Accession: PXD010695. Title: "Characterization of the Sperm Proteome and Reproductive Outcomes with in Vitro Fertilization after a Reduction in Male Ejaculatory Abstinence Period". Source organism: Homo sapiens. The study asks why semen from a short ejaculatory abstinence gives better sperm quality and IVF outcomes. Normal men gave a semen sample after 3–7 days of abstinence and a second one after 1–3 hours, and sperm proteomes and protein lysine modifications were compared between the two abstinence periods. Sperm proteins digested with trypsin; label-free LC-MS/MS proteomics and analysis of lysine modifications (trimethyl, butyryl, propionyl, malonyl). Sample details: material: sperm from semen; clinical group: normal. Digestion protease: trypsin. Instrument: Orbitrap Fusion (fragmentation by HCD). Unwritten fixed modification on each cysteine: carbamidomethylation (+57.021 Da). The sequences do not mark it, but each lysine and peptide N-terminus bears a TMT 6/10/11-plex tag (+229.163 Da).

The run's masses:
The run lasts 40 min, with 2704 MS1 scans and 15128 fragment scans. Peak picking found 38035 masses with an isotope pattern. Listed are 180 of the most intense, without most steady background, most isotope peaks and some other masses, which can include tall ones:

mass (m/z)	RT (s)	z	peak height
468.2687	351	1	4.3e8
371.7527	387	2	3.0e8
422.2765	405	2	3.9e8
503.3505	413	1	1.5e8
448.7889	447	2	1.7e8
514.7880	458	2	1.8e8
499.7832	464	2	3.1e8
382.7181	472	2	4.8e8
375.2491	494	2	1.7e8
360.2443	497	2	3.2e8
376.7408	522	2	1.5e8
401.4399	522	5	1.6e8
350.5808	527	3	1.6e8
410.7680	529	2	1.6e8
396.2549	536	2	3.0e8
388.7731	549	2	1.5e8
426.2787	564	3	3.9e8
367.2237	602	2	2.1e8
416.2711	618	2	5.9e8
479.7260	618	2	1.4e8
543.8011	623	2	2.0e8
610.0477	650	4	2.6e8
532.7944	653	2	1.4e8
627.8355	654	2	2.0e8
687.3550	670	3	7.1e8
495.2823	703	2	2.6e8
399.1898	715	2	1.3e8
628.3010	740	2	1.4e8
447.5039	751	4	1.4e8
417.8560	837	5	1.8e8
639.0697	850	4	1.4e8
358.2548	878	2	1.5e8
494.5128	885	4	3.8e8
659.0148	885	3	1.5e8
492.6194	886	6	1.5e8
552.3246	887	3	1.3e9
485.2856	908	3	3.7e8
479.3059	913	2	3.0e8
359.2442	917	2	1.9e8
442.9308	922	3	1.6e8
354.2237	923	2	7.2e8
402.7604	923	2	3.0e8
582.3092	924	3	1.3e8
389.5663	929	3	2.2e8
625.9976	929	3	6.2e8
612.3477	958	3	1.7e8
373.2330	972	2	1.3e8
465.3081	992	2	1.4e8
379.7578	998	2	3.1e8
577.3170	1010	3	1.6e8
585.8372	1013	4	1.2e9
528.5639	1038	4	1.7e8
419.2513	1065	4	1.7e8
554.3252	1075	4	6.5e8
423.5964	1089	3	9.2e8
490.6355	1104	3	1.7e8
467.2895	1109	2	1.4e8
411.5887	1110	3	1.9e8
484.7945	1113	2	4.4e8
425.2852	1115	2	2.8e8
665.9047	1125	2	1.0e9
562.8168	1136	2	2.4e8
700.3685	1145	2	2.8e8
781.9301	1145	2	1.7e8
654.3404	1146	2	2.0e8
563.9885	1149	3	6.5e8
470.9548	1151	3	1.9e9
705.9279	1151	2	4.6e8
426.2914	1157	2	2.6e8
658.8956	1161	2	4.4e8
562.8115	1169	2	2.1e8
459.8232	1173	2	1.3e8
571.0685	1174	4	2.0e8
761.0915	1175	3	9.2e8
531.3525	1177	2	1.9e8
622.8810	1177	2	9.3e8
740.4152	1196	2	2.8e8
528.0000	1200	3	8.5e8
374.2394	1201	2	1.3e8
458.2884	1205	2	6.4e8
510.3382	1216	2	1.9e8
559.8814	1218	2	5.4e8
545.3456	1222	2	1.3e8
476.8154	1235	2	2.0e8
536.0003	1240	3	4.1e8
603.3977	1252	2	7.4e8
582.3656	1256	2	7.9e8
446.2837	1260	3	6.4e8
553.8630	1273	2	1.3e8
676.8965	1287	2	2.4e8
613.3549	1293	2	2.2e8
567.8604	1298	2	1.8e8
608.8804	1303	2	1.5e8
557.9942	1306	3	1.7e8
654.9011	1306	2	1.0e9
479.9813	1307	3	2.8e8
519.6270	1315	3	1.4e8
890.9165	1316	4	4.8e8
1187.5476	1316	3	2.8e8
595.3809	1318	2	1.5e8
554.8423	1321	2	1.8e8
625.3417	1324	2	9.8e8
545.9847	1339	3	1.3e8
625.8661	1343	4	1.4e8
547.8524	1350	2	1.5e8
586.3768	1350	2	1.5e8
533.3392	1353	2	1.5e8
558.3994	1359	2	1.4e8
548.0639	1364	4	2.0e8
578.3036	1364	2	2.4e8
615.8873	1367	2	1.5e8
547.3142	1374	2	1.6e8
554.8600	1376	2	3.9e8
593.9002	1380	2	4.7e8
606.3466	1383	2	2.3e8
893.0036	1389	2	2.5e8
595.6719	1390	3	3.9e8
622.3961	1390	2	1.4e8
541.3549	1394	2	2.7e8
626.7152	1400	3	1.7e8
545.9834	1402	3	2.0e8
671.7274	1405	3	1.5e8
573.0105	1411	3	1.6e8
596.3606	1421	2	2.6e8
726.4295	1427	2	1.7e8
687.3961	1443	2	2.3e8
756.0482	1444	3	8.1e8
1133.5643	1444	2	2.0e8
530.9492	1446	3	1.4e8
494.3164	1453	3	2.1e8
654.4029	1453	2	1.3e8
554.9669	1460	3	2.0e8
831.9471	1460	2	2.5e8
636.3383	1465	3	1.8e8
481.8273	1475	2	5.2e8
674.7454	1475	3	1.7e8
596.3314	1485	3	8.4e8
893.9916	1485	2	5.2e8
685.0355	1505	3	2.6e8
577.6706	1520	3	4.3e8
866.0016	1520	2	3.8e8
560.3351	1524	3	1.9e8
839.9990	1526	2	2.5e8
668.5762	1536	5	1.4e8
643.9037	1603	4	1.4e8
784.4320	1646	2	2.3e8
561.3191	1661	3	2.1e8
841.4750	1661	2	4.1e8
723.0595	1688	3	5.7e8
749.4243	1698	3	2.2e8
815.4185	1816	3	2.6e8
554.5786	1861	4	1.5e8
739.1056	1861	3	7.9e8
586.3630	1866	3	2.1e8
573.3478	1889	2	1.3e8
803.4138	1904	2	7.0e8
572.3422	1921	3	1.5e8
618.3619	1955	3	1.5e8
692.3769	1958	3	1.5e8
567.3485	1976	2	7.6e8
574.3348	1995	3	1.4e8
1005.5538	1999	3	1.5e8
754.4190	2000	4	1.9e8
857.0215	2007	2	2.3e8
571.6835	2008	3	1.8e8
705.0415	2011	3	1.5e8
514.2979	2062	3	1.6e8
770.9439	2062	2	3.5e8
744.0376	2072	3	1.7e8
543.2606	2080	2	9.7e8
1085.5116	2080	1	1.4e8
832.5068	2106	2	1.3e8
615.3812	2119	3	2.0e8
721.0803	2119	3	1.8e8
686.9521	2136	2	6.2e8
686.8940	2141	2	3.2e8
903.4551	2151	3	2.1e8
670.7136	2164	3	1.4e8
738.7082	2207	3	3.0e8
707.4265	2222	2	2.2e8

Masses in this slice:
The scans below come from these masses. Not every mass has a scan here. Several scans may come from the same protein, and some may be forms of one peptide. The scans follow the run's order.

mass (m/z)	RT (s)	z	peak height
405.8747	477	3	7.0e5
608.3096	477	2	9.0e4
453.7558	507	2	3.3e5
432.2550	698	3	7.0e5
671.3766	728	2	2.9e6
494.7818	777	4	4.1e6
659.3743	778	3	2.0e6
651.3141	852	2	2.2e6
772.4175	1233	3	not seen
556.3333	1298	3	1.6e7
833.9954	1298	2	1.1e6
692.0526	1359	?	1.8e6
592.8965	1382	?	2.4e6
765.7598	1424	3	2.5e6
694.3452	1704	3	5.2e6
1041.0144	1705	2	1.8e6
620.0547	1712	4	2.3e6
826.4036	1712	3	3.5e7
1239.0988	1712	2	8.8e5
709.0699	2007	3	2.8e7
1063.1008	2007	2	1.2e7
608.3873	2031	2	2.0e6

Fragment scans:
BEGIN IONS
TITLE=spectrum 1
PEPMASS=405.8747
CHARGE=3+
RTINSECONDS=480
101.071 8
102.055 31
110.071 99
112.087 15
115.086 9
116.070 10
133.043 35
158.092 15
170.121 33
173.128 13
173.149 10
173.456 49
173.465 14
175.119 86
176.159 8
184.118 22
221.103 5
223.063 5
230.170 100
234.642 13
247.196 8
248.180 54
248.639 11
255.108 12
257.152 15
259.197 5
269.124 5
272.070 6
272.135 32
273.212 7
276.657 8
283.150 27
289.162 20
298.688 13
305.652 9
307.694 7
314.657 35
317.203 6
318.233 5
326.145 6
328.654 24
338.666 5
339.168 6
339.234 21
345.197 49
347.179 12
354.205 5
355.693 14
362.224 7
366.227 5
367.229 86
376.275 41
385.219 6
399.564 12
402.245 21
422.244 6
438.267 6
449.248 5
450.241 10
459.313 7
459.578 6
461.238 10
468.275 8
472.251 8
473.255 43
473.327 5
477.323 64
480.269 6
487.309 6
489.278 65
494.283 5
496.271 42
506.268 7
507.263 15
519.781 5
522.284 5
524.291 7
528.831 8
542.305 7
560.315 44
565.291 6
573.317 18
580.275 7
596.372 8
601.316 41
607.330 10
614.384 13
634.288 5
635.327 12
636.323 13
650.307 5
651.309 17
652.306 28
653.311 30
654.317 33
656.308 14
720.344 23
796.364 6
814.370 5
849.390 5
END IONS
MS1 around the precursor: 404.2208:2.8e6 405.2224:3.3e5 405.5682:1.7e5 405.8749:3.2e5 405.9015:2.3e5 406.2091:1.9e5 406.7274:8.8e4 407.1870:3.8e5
Likeliest peptide: HECASINR
P(correct): 0.99
From: Serine/threonine-protein phosphatase PP1-beta catalytic subunit (PPP1CB, P62140) (or a close relative)
Peak labels: 230.170 [tag ion] | 110.071 [imm(H)] | 175.119 [y1] | 367.229 [b1] | 489.278 [y4] | 560.315 [y5] | 496.271 [b2] | 133.043 [imm(C(cam))] | 272.135 [y2-17] | 102.055 [imm(E)] | 328.654 [b3^2] | 720.344 [y6] | 184.118 [b1^2] | 402.245 [y3] | 339.234 [a1] | 289.162 [y2] | 112.087 [imm(R-17)] | 158.092 [y1-17] | 656.308 [b3] | 248.639 [b2^2] | 472.251 [y4-17] | 468.275 [a2] | 542.305 [y5-18] | 796.364 [b5-18] | 385.219 [y3-17] | 849.390 [y7] | 814.370 [b5]

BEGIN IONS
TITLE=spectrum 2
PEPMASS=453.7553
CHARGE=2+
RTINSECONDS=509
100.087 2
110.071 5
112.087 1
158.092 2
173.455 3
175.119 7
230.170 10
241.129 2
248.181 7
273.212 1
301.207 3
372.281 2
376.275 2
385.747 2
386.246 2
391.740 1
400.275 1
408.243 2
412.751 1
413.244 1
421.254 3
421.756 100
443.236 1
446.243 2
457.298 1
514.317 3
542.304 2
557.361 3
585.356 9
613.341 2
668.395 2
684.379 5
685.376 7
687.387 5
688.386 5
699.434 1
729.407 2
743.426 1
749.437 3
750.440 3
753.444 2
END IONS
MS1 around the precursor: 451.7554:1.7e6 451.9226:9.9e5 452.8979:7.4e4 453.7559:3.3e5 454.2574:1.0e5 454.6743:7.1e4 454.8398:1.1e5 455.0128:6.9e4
Likeliest peptide: AVGGAM(+15.99)R
P(correct): 0.90
From: Methylated-DNA--protein-cysteine methyltransferase (MGMT, P16455)
Peak labels: 421.756 [precursor-64^2] | 230.170 [tag ion] | 585.356 [b5] | 175.119 [y1] | 514.317 [b4] | 301.207 [b1] | 557.361 [a5] | 372.281 [a2] | 542.304 [y6-64] | 668.395 [b6-64] | 158.092 [y1-17] | 112.087 [imm(R-17)] | 443.236 [y5-64] | 400.275 [b2] | 457.298 [b3] | 273.212 [a1]

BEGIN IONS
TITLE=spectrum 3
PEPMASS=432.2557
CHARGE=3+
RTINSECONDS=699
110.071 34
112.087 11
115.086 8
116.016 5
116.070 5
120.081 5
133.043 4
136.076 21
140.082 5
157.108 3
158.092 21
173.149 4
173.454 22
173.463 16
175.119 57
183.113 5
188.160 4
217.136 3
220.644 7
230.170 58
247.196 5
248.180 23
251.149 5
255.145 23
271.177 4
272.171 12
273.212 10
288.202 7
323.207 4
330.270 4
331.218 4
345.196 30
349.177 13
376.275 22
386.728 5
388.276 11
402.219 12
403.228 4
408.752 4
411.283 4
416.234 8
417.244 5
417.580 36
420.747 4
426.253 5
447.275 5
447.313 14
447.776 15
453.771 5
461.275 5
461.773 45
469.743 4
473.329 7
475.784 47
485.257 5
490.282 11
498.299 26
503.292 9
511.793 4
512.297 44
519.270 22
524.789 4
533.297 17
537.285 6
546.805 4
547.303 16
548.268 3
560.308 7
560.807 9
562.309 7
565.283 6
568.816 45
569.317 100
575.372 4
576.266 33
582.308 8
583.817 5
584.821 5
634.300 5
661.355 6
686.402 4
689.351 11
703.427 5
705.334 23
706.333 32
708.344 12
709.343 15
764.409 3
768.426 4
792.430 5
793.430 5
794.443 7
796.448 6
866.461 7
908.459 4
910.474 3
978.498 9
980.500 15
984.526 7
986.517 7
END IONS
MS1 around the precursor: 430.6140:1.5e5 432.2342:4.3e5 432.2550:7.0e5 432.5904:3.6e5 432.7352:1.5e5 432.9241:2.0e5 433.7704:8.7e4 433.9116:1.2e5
Likeliest peptide: DGYKTPR
P(correct): 0.80
Competing matches: other - 0.20
From: Phosphorylase b kinase regulatory subunit alpha, liver isoform (PHKA2, P46019), if the peptide is right
Peak labels: 230.170 [tag ion] | 175.119 [y1] | 475.784 [y6^2] | 461.773 [b4^2] | 512.297 [b5^2] | 345.196 [b1] | 255.145 [y2-17] | 158.092 [y1-17] | 136.076 [imm(Y)] | 402.219 [b2] | 272.171 [y2] | 112.087 [imm(R-17)] | 503.292 [b5-18^2] | 565.283 [b3] | 537.285 [a3] | 426.253 [precursor-18^3] | 447.275 [y5^2] | 157.108 [y1-18]

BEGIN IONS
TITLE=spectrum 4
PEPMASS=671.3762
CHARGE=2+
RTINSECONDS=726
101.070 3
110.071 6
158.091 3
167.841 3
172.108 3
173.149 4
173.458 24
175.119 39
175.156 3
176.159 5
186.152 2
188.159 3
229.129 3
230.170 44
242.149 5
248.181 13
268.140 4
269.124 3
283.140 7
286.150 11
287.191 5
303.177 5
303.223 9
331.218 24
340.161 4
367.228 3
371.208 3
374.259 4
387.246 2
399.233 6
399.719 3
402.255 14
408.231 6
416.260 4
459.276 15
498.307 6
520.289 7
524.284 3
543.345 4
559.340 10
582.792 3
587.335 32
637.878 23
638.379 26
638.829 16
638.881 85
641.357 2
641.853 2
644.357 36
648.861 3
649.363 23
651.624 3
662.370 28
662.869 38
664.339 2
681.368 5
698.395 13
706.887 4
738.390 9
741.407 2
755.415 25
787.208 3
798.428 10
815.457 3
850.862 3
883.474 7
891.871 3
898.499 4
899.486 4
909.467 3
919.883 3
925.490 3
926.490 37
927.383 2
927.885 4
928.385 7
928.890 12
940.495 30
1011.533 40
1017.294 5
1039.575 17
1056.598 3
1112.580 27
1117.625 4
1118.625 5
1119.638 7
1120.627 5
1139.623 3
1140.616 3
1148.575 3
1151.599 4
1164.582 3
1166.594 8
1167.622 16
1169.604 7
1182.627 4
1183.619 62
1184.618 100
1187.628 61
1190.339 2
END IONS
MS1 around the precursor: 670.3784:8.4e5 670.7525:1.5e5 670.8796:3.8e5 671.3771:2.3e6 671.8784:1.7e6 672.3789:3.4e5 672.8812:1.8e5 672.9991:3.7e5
Likeliest peptide: TAGQGPGQLQR
P(correct): 0.99
From: Transforming growth factor beta receptor type 3 (TGFBR3, Q03167)
Peak labels: 230.170 [tag ion] | 1011.533 [y10] | 175.119 [y1] | 662.869 [precursor-18^2 iso1] | 926.490 [b8] | 644.357 [b5] | 587.335 [b4] | 940.495 [y9] | 662.370 [precursor-18^2] | 755.415 [y7] | 331.218 [b1] | 1039.575 [b9] | 1167.622 [b10] | 459.276 [b3] | 402.255 [b2] | 698.395 [y6] | 286.150 [y2-17] | 798.428 [b7] | 559.340 [a4] | 303.223 [a1] | 738.390 [y7-17] | 283.140 [int. QGP] | 883.474 [y8] | 399.233 [y3-17] | 681.368 [y6-17] | 303.177 [y2] | 416.260 [y3] | 374.259 [a2] | 898.499 [a8] | 340.161 [int. GQGP] | 158.091 [y1-17] | 101.070 [imm(Q)] | 909.467 [b8-17] | 524.284 [int. PGQLQ] | 741.407 [b6]

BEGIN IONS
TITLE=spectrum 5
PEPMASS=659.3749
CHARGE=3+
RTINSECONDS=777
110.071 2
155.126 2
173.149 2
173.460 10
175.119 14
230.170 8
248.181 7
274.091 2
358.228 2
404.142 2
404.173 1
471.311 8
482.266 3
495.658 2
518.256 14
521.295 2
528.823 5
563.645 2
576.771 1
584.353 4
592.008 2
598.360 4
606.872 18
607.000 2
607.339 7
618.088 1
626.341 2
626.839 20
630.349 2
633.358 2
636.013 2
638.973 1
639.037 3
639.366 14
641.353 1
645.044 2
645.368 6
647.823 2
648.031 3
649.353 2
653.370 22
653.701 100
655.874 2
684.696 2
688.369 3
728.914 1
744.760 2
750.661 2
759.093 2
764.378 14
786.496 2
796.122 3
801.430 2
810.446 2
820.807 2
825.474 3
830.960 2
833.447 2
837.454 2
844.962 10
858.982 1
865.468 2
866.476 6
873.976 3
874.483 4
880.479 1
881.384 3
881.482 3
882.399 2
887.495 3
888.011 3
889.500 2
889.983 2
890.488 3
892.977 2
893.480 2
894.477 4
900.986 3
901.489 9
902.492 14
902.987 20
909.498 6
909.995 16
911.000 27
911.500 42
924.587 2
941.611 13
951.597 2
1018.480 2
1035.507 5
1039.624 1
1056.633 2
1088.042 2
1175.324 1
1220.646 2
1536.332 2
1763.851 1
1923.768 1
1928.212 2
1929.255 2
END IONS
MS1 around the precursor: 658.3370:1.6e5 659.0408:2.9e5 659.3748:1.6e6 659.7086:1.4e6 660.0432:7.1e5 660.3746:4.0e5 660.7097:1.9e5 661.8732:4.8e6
Likeliest peptide: GAYQDRDKPAQIR
P(correct): 0.99
From: T-complex protein 1 subunit delta (CCT4, P50991)
Peak labels: 653.701 [precursor-17^3] | 653.370 [precursor-18^3] | 606.872 [y8^2] | 518.256 [b7^2] | 764.378 [b5] | 175.119 [y1] | 941.611 [y6] | 844.962 [b11^2] | 230.170 [tag ion] | 471.311 [y6^2] | 528.823 [y7^2] | 1035.507 [b7] | 598.360 [y8-17^2] | 584.353 [y5] | 688.369 [b8-17^2] | 1056.633 [y7] | 649.353 [b4] | 1018.480 [b7-17] | 521.295 [b3] | 924.587 [y6-17] | 655.874 [y9-17^2] | 358.228 [b2] | 801.430 [y11-17^2]

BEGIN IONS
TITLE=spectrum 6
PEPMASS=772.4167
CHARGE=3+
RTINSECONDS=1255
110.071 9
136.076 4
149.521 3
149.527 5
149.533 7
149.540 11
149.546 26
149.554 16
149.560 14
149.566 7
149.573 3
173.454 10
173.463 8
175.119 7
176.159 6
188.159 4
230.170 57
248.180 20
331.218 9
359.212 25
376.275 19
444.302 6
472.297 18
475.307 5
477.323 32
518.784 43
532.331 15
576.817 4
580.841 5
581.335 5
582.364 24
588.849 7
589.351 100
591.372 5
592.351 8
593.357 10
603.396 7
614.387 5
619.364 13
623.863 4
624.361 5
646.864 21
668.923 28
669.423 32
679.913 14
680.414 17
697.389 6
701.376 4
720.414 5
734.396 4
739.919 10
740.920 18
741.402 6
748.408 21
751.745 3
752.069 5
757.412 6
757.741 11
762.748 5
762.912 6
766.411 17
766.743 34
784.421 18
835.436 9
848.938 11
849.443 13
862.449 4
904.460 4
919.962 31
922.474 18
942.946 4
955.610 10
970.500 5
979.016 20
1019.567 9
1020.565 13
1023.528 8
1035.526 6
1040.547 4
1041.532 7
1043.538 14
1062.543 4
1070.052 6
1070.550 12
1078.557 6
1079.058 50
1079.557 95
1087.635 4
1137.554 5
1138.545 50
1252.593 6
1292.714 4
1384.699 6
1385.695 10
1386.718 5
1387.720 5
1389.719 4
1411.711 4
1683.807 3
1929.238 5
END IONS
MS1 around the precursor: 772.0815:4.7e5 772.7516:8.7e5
Likeliest peptide: ELFESSTN(+0.98)NNKDTK
P(correct): 0.75
Competing matches: ELFESSTNN(+0.98)NKDTK - 0.25
Localization is not certain.
From: Unconventional myosin-VI (MYO6, Q9UM54)
Peak labels (top candidate): 589.351 [y6^2] | 230.170 [tag ion] | 1138.545 [b8] | 766.743 [precursor-17^3] | 477.323 [y2] | 919.962 [b12^2] | 359.212 [b1] | 646.864 [y7^2] | 748.408 [b4] | 979.016 [y13^2] | 376.275 [y1] | 922.474 [b6] | 472.297 [b2] | 784.421 [y10^2] | 766.411 [precursor-18^3] | 532.331 [y5^2] | 619.364 [b3] | 849.443 [y11^2 iso1] | 848.938 [y11^2] | 331.218 [a1] | 835.436 [b5] | 592.351 [y3] | 1023.528 [b7] | 1252.593 [b9] | 697.389 [y8^2] | 444.302 [a2] | 475.307 [y4^2] | 580.841 [y6-17^2] | 591.372 [a3] | 720.414 [a4] | 904.460 [b6-18] | 701.376 [int. N(+0.98)NNK] | 862.449 [b11^2] | 1292.714 [y7]

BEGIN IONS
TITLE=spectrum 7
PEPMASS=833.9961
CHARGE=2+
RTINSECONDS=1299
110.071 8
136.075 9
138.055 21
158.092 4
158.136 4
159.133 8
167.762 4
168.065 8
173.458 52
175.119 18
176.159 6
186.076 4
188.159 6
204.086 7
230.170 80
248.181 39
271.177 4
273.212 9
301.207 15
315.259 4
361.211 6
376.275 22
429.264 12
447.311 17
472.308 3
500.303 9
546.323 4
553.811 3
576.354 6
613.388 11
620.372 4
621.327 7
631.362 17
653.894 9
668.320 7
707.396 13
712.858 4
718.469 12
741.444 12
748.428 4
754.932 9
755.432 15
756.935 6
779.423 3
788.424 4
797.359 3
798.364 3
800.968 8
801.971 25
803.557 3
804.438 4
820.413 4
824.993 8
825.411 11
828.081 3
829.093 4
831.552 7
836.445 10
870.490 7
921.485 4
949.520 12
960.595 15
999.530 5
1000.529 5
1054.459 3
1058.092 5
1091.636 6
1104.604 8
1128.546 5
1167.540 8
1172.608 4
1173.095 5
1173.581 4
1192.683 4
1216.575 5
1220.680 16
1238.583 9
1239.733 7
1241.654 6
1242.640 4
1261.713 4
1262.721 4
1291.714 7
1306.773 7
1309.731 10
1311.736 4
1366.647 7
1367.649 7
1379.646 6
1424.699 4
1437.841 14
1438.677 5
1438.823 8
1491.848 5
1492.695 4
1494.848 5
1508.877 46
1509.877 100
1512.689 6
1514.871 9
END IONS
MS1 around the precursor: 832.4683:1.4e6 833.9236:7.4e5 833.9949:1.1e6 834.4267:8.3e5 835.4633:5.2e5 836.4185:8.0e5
Likeliest peptide: MKLEMEAK
P(correct): 0.99
From: Unconventional myosin-VI (MYO6, Q9UM54)
Peak labels: 230.170 [tag ion] | 376.275 [y1] | 447.311 [y2] | 1220.680 [b6] | 960.595 [b4] | 707.396 [y4] | 718.469 [b2] | 949.520 [y6] | 836.445 [y5] | 653.894 [y7^2] | 824.993 [precursor-18^2] | 1291.714 [b7] | 831.552 [b3] | 1306.773 [y7] | 576.354 [y3] | 1091.636 [b5] | 361.211 [b1] | 1192.683 [a6] | 546.323 [b5^2] | 803.557 [a3]

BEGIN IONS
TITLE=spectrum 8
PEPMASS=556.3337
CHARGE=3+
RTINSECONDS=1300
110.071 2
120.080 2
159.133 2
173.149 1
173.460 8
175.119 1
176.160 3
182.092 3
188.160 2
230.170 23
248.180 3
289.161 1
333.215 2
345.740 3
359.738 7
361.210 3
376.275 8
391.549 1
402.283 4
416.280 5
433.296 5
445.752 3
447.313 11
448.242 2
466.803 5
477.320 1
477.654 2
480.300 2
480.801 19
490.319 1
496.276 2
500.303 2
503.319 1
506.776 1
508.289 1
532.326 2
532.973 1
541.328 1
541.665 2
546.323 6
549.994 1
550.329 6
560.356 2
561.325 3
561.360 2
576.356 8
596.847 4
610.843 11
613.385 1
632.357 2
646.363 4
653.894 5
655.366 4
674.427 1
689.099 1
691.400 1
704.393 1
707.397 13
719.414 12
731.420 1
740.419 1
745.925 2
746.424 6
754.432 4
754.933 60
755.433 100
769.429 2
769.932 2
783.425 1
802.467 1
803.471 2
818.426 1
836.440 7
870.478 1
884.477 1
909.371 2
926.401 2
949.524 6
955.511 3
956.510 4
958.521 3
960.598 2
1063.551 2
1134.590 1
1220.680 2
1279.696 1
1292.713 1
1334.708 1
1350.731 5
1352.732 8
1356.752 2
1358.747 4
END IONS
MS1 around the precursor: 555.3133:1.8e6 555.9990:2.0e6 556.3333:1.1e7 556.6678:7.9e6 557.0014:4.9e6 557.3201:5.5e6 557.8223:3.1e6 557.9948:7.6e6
The same neutral mass as scan 7, at another charge and at about the same time. Recurring here: that scan's b6, y1, y2, y3, y4, y5, y6 and y7^2.
Likeliest peptide: MKLEMEAK
P(correct): 0.99
From: Unconventional myosin-VI (MYO6, Q9UM54)
Peak labels: 230.170 [tag ion] | 480.801 [b4^2] | 707.397 [y4] | 610.843 [b6^2] | 447.313 [y2] | 376.275 [y1] | 576.356 [y3] | 836.440 [y5] | 359.738 [b2^2] | 550.329 [precursor-18^3] | 949.524 [y6] | 546.323 [b5^2] | 653.894 [y7^2] | 416.280 [b3^2] | 646.363 [b7^2] | 361.210 [b1] | 960.598 [b4] | 1220.680 [b6] | 333.215 [a1] | 818.426 [y5-18]

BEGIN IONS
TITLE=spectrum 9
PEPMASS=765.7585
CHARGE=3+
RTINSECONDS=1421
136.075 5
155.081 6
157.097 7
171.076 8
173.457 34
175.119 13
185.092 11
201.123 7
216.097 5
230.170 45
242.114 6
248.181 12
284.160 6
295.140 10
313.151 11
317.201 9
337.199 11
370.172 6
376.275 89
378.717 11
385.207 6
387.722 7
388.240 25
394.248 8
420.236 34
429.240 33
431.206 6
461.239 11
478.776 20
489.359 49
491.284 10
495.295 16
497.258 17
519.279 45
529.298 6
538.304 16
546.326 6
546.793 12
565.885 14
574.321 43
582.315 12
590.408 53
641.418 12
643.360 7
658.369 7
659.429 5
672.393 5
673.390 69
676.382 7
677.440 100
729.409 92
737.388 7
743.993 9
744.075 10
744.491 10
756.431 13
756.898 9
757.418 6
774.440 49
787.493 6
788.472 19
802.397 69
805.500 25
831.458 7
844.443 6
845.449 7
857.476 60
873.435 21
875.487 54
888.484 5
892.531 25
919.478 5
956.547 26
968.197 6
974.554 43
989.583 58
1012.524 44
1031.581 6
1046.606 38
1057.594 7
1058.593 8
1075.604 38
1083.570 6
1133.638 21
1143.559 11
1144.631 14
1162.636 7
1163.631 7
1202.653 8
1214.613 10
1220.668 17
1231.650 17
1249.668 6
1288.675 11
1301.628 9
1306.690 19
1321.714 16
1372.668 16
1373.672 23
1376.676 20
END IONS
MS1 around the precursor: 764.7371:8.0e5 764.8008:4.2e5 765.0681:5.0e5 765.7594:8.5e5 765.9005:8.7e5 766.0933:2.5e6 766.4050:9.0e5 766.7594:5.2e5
Likeliest peptide: ACLVTTVTSSGPSQSTIK
P(correct): 0.99
From: WD repeat-containing protein 11 (WDR11, Q9BZH6)
Peak labels: 677.440 [y4] | 376.275 [y1] | 673.390 [b4] | 857.476 [b6-18] | 989.583 [y7] | 875.487 [b6] | 590.408 [y3] | 489.359 [y2] | 774.440 [b5] | 230.170 [tag ion] | 974.554 [b7] | 574.321 [b3] | 1046.606 [y8] | 1075.604 [b8] | 956.547 [b7-18] | 892.531 [y6] | 805.500 [y5] | 1133.638 [y9] | 1306.690 [b11] | 788.472 [y5-17] | 1220.668 [y10] | 1231.650 [b10-18] | 1321.714 [y11] | 495.295 [y7^2] | 1144.631 [b9-18] | 756.431 [b5-18] | 185.092 [int. PS] | 461.239 [b2] | 1288.675 [b11-18] | 313.151 [int. PSQ] | 295.140 [int. PSQ-18] | 1058.593 [b8-18 iso1] | 394.248 [y5-18^2] | 1202.653 [y10-18] | 1163.631 [b9 iso1] | 157.097 [int. PS-28] | 1057.594 [b8-18] | 1162.636 [b9] | 201.123 [int. VT] | 242.114 [int. SGP] | 1249.668 [b10] | 370.172 [int. GPSQ] | 155.081 [int. GP] | 546.326 [a3] | 787.493 [y5-18] | 216.097 [int. SQ] | 659.429 [y4-18]
Likely also present: SAMPADAPLCLR (2+, m/z 765.90): 175.119 [y1] | 388.240 [b2] | 519.279 [b3] | 658.369 [y5] | 729.409 [y6] | 802.397 [b6] | 873.435 [b7] | 1012.524 [y9] | 1083.570 [b9] | 1143.559 [y10]

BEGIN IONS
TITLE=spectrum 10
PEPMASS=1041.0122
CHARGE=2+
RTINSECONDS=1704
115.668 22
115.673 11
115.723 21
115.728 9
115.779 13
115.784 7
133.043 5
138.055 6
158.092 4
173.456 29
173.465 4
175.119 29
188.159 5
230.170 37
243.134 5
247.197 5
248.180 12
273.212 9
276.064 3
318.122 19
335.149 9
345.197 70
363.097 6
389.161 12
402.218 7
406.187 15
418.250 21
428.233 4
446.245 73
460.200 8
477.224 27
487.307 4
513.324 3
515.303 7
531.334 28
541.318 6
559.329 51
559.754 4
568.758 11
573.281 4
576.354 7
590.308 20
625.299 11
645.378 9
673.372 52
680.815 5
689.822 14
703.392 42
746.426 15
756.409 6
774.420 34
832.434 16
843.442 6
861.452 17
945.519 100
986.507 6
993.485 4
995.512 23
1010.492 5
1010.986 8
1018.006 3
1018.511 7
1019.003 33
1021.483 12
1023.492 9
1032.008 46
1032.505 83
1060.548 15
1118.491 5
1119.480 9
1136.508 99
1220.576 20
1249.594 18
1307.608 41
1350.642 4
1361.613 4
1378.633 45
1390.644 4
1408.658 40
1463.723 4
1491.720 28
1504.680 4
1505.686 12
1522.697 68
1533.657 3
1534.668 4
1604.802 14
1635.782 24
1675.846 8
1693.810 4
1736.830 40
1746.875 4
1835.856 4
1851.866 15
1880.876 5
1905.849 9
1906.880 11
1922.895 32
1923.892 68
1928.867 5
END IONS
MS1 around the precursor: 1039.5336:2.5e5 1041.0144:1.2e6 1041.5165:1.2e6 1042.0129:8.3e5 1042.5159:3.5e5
Likeliest peptide: DTINTSCDIELLAACR
P(correct): 0.99
From: Unconventional myosin-VI (MYO6, Q9UM54)
Peak labels: 945.519 [y8] | 1136.508 [b8] | 1032.505 [precursor-17^2] | 446.245 [b2] | 345.197 [b1] | 1522.697 [y13] | 673.372 [b4] | 559.329 [b3] | 1032.008 [precursor-18^2] | 1378.633 [b10] | 703.392 [y6] | 1307.608 [y11] | 1736.830 [y15] | 1408.658 [y12] | 230.170 [tag ion] | 774.420 [b5] | 175.119 [y1] | 531.334 [a3] | 1491.720 [b11] | 477.224 [y4] | 1635.782 [y14] | 418.250 [a2] | 1220.576 [y10] | 590.308 [y5] | 318.122 [y2-17] | 1249.594 [b9] | 861.452 [b6] | 832.434 [y7] | 406.187 [y3] | 1060.548 [y9] | 746.426 [a5] | 1604.802 [b12] | 389.161 [y3-17] | 1021.483 [b7] | 335.149 [y2] | 645.378 [a4] | 1119.480 [b8-17] | 460.200 [y4-17] | 1675.846 [b13] | 756.409 [b5-18] | 541.318 [b3-18] | 843.442 [b6-18] | 363.097 [int. SCD] | 243.134 [int. IE] | 1118.491 [b8-18] | 133.043 [imm(C(cam))] | 1390.644 [y12-18] | 1463.723 [a11] | 993.485 [a7] | 158.092 [y1-17] | 1361.613 [b10-17] | 1746.875 [b14] | 428.233 [b2-18] | 573.281 [y5-17] | 1504.680 [y13-18] | 1350.642 [a10] | 276.064 [int. CD]

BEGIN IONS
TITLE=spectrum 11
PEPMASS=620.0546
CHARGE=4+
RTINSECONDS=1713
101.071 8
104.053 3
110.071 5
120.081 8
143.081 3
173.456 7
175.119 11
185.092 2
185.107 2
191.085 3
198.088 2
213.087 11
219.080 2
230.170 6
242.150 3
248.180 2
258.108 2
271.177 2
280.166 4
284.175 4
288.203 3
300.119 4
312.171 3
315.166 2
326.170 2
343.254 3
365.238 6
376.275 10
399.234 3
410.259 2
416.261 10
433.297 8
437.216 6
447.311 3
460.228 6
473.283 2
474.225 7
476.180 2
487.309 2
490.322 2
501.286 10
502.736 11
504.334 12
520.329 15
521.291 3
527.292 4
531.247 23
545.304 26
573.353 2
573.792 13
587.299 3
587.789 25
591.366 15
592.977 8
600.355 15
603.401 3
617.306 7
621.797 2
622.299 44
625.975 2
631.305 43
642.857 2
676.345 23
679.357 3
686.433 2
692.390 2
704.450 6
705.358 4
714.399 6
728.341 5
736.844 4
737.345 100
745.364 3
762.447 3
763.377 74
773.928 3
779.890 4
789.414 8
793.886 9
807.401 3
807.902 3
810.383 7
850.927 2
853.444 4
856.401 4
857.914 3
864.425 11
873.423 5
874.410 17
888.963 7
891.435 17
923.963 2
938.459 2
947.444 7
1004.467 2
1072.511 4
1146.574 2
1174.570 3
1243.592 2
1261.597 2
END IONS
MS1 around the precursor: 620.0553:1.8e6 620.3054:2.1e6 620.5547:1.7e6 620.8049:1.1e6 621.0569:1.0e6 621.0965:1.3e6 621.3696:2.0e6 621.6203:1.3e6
Likeliest peptide: IFCCHGGLSPDLQSMEQIR
P(correct): 0.99
From: Serine/threonine-protein phosphatase PP1-beta catalytic subunit (PPP1CB, P62140) (or a close relative)
Peak labels: 737.345 [b11^2] | 763.377 [y6] | 622.299 [b9-18^2] | 631.305 [b9^2] | 545.304 [y4] | 587.789 [b8^2] | 531.247 [b7^2] | 676.345 [y5] | 891.435 [y7] | 874.410 [y7-17] | 502.736 [b6^2] | 213.087 [int. PD] | 175.119 [y1] | 416.261 [y3] | 793.886 [b12^2] | 101.071 [imm(Q)] | 120.081 [imm(F)] | 474.225 [b5^2] | 810.383 [b4] | 947.444 [b5] | 230.170 [tag ion] | 437.216 [y7-18^2] | 110.071 [imm(H)] | 728.341 [b11-18^2] | 873.423 [y7-18] | 300.119 [int. SPD] | 527.292 [y4-18] | 288.203 [y2] | 343.254 [b1] | 745.364 [y6-18] | 191.085 [int. SM-28] | 242.150 [int. LQ] | 1174.570 [b8] | 857.914 [b13^2] | 104.053 [imm(M)] | 399.234 [y3-17] | 271.177 [y2-17] | 258.108 [int. EQ] | 315.166 [int. GGLS] | 1261.597 [b9] | 219.080 [int. SM] | 476.180 [int. QSME] | 1243.592 [b9-18] | 185.092 [int. SP] | 1004.467 [b6] | 490.322 [b2] | 1146.574 [a8] | 326.170 [int. PDL]

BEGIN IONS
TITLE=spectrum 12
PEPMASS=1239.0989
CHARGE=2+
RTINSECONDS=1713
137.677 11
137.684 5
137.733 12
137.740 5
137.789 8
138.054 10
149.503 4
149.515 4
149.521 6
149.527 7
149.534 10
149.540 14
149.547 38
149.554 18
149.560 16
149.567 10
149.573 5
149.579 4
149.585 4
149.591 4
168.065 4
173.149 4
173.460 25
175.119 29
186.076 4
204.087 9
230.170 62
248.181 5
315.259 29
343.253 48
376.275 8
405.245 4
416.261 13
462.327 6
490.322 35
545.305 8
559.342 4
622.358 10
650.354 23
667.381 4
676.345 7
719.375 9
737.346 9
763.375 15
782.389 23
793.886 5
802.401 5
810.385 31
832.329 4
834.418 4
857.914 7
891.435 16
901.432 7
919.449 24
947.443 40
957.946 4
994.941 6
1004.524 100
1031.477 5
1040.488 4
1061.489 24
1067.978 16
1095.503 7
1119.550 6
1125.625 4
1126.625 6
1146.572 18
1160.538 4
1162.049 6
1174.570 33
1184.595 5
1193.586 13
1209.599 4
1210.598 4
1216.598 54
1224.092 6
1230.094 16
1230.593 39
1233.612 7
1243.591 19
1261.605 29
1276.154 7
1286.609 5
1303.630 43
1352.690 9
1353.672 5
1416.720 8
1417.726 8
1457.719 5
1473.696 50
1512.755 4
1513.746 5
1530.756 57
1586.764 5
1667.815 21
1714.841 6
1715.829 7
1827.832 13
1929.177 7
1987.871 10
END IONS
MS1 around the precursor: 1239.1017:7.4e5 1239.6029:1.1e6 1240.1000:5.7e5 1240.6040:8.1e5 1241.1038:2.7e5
The same neutral mass as scan 11, at another charge and at about the same time. Shared peaks include that scan's b12^2, b13^2, y1, y3, y4, y5, y6 and y7.
Likeliest peptide: IFCCHGGLSPDLQSMEQIR
P(correct): 0.99
From: Serine/threonine-protein phosphatase PP1-beta catalytic subunit (PPP1CB, P62140) (or a close relative)
Peak labels: 1004.524 [y8] | 230.170 [tag ion] | 1530.756 [y14] | 1216.598 [y10] | 343.253 [b1] | 1303.630 [y11] | 947.443 [b5] | 1230.593 [precursor-17^2] | 490.322 [b2] | 1174.570 [b8] | 810.385 [b4] | 175.119 [y1] | 315.259 [a1] | 1261.605 [b9] | 919.449 [a5] | 1061.489 [b7] | 782.389 [a4] | 650.354 [b3] | 1667.815 [y15] | 1243.591 [b9-18] | 1146.572 [a8] | 1067.978 [y18^2] | 891.435 [y7] | 1230.094 [precursor-18^2] | 763.375 [y6] | 1827.832 [y16] | 416.261 [y3] | 622.358 [a3] | 1987.871 [y17] | 737.346 [b11^2] | 1417.726 [y12 iso1] | 545.305 [y4] | 1416.720 [y12] | 857.914 [b13^2] | 676.345 [y5] | 901.432 [b14^2] | 1233.612 [a9] | 1095.503 [b17^2] | 462.327 [a2] | 1119.550 [y9] | 1513.746 [y14-18 iso1] | 1286.609 [y11-17] | 1031.477 [b16^2] | 1586.764 [b12] | 793.886 [b12^2] | 1512.755 [y14-18] | 834.418 [y15^2] | 957.946 [b15-18^2]

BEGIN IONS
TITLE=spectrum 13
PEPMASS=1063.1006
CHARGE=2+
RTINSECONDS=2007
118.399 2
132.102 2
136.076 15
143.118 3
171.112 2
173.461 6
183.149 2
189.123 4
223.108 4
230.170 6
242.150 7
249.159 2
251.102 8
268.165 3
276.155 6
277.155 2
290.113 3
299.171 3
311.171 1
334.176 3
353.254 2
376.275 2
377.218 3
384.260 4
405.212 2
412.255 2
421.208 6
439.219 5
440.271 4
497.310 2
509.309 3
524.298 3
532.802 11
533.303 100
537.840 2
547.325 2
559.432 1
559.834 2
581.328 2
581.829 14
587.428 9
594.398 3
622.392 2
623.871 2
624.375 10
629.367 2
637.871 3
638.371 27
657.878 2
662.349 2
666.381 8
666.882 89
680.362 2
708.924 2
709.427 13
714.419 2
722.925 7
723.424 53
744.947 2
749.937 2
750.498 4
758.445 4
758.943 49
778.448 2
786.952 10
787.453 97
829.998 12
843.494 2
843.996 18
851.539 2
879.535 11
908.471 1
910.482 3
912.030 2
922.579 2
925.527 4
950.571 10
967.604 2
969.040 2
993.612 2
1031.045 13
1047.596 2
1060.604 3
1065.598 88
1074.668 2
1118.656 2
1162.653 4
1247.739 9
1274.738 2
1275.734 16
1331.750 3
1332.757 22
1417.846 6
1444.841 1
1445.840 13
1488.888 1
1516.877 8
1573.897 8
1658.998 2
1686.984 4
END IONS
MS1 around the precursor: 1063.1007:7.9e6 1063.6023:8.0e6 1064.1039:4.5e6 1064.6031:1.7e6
Likeliest peptide: KYEADPIGIAGLYSGI
P(correct): 0.99
From: Probable inactive ribonuclease-like protein 13 (RNASE13, Q5GAN3)
Peak labels: 787.453 [b11^2] | 666.882 [b8^2] | 1065.598 [b5] | 723.424 [b9^2] | 758.943 [b10^2] | 1332.757 [b8] | 843.996 [b12^2] | 1275.734 [b7] | 136.076 [imm(Y)] | 1445.840 [b9] | 879.535 [b3] | 950.571 [b4] | 1247.739 [a7] | 587.428 [b1] | 251.102 [int. YS] | 1516.877 [b10] | 1573.897 [b11] | 242.150 [int. GIA] | 276.155 [y3] | 230.170 [tag ion] | 1417.846 [a9] | 421.208 [y4-18] | 439.219 [y4] | 925.527 [b13^2] | 189.123 [y2] | 1686.984 [b12] | 223.108 [int. YS-28] | 1162.653 [b6] | 750.498 [b2] | 1060.604 [y11] | 509.309 [int. PIGIAG] | 268.165 [int. PIG] | 334.176 [int. GLY] | 299.171 [int. GIAG] | 778.448 [b11-18^2] | 922.579 [a4] | 277.155 [int. LY] | 680.362 [y7] | 714.419 [b9-18^2] | 1658.998 [a12] | 662.349 [y7-18] | 657.878 [b8-18^2] | 132.102 [y1] | 749.937 [b10-18^2] | 405.212 [int. AGLY] | 1047.596 [b5-18] | 171.112 [y2-18] | 249.159 [int. LY-28] | 851.539 [a3] | 969.040 [b14^2] | 1488.888 [a10] | 559.432 [a1]

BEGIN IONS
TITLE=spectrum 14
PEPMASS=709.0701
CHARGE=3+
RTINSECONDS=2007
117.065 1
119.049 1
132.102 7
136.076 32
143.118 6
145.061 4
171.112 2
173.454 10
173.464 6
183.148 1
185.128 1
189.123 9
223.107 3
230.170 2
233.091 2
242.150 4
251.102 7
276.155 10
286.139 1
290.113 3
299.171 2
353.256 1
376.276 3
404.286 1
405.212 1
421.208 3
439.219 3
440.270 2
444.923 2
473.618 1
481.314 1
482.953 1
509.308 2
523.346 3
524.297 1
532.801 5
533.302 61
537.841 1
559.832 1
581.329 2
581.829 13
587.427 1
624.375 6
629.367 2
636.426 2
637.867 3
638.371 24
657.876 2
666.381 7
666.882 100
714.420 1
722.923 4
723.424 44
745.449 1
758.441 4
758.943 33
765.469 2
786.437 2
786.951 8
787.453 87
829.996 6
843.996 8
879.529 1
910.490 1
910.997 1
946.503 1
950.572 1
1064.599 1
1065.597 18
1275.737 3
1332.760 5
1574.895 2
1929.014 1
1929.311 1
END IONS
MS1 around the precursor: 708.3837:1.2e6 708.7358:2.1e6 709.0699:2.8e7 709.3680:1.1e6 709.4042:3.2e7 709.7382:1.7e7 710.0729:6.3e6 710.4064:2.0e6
Same neutral mass as scan 13, at another charge and at about the same time. Recurring here: scan 13's b9^2, b10^2, b11^2, b12^2, y1, y2, y3 and y4.
Likeliest peptide: KYEADPIGIAGLYSGI
P(correct): 0.99
From: Probable inactive ribonuclease-like protein 13 (RNASE13, Q5GAN3)
Peak labels: 666.882 [b8^2] | 787.453 [b11^2] | 533.302 [b5^2] | 723.424 [b9^2] | 758.943 [b10^2] | 136.076 [imm(Y)] | 638.371 [b7^2] | 1065.597 [b5] | 581.829 [b6^2] | 276.155 [y3] | 189.123 [y2] | 843.996 [b12^2] | 132.102 [y1] | 251.102 [int. YS] | 1332.760 [b8] | 242.150 [int. GIA] | 145.061 [int. SG] | 439.219 [y4] | 223.107 [int. YS-28] | 421.208 [y4-18] | 1275.737 [b7] | 440.270 [b3^2] | 171.112 [y2-18] | 657.876 [b8-18^2] | 299.171 [int. GIAG] | 230.170 [tag ion] | 233.091 [int. YS-18] | 629.367 [b7-18^2] | 509.308 [int. PIGIAG] | 714.420 [b9-18^2] | 524.297 [b5-18^2] | 117.065 [int. SG-28] | 950.572 [b4] | 587.427 [b1] | 405.212 [int. AGLY] | 879.529 [b3] | 185.128 [int. IA]

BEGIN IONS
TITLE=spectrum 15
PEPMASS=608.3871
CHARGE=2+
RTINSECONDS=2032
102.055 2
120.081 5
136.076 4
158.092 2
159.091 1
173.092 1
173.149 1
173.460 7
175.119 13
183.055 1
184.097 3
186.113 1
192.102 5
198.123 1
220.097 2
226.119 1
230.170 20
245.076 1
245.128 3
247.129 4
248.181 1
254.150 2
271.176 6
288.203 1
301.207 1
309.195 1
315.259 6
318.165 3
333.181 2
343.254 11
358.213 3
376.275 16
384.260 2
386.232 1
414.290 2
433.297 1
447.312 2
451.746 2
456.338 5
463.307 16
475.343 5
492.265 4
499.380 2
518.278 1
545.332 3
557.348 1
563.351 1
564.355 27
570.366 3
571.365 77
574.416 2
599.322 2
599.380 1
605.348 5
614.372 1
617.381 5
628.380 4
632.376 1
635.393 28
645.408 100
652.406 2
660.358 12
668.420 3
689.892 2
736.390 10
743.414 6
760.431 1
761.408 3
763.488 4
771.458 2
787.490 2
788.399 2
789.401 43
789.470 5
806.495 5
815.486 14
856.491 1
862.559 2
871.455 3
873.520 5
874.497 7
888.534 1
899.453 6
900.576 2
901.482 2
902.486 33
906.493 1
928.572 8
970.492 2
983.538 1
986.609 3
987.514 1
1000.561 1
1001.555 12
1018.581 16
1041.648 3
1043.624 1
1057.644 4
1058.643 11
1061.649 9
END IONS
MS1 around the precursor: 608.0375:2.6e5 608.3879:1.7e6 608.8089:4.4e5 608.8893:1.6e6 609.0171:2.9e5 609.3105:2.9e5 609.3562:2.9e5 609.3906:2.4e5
Likeliest peptide: ILDPFIIR
P(correct): 0.99
From: Type 2 lactosamine alpha-2,3-sialyltransferase (ST3GAL6, Q9Y274)
Peak labels: 645.408 [y5] | 571.365 [b3] | 230.170 [tag ion] | 815.486 [b5] | 175.119 [y1] | 343.254 [b1] | 928.572 [b6] | 315.259 [a1] | 743.414 [y6-17] | 271.176 [y2-17] | 873.520 [y7] | 120.081 [imm(F)] | 456.338 [b2] | 628.380 [y5-17] | 358.213 [int. PFI] | 668.420 [b4] | 1041.648 [b7] | 787.490 [a5] | 900.576 [a6] | 158.092 [y1-17] | 384.260 [y3-17] | 288.203 [y2] | 760.431 [y6] | 599.380 [precursor-18^2] | 856.491 [y7-17]

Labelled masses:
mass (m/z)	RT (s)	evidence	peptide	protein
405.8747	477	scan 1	HECASINR	PPP1CB (or a close relative)
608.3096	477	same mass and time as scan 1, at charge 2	HECASINR	PPP1CB (or a close relative)
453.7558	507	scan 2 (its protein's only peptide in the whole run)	AVGGAM(+15.99)R	MGMT (rests on one peptide)
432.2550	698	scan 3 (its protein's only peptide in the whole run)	DGYKTPR (uncertain)	PHKA2, if the peptide is right (rests on one peptide)
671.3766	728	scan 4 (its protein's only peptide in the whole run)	TAGQGPGQLQR	TGFBR3 (rests on one peptide)
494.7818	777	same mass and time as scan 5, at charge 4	GAYQDRDKPAQIR	CCT4
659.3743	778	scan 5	GAYQDRDKPAQIR	CCT4
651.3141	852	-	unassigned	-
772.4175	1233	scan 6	ELFESSTN(+0.98)NNKDTK (site uncertain)	MYO6
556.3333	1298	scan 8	MKLEMEAK	MYO6
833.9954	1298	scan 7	MKLEMEAK	MYO6
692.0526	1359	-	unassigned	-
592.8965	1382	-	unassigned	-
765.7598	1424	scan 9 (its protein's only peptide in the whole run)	ACLVTTVTSSGPSQSTIK	WDR11 (rests on one peptide)
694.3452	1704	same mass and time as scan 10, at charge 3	DTINTSCDIELLAACR	MYO6
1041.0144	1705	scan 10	DTINTSCDIELLAACR	MYO6
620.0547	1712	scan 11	IFCCHGGLSPDLQSMEQIR	PPP1CB (or a close relative)
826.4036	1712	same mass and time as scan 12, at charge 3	IFCCHGGLSPDLQSMEQIR	PPP1CB (or a close relative)
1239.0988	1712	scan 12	IFCCHGGLSPDLQSMEQIR	PPP1CB (or a close relative)
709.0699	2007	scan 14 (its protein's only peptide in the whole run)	KYEADPIGIAGLYSGI	RNASE13 (rests on one peptide)
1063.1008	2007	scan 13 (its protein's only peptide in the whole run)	KYEADPIGIAGLYSGI	RNASE13 (rests on one peptide)
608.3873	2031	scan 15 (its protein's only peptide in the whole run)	ILDPFIIR	ST3GAL6 (rests on one peptide)

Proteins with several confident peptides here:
- Scans 1, 11 and 12: 2 peptides of Serine/threonine-protein phosphatase PP1-beta catalytic subunit (PPP1CB, P62140). These scans cover residues 124-131 and 168-186 of its 327 residues. Each could also come from a close relative.
- Scans 6, 7, 8 and 10: 3 peptides of Unconventional myosin-VI (MYO6, Q9UM54). These scans cover residues 619-632, 956-963 and 1096-1111 of its 1294 residues.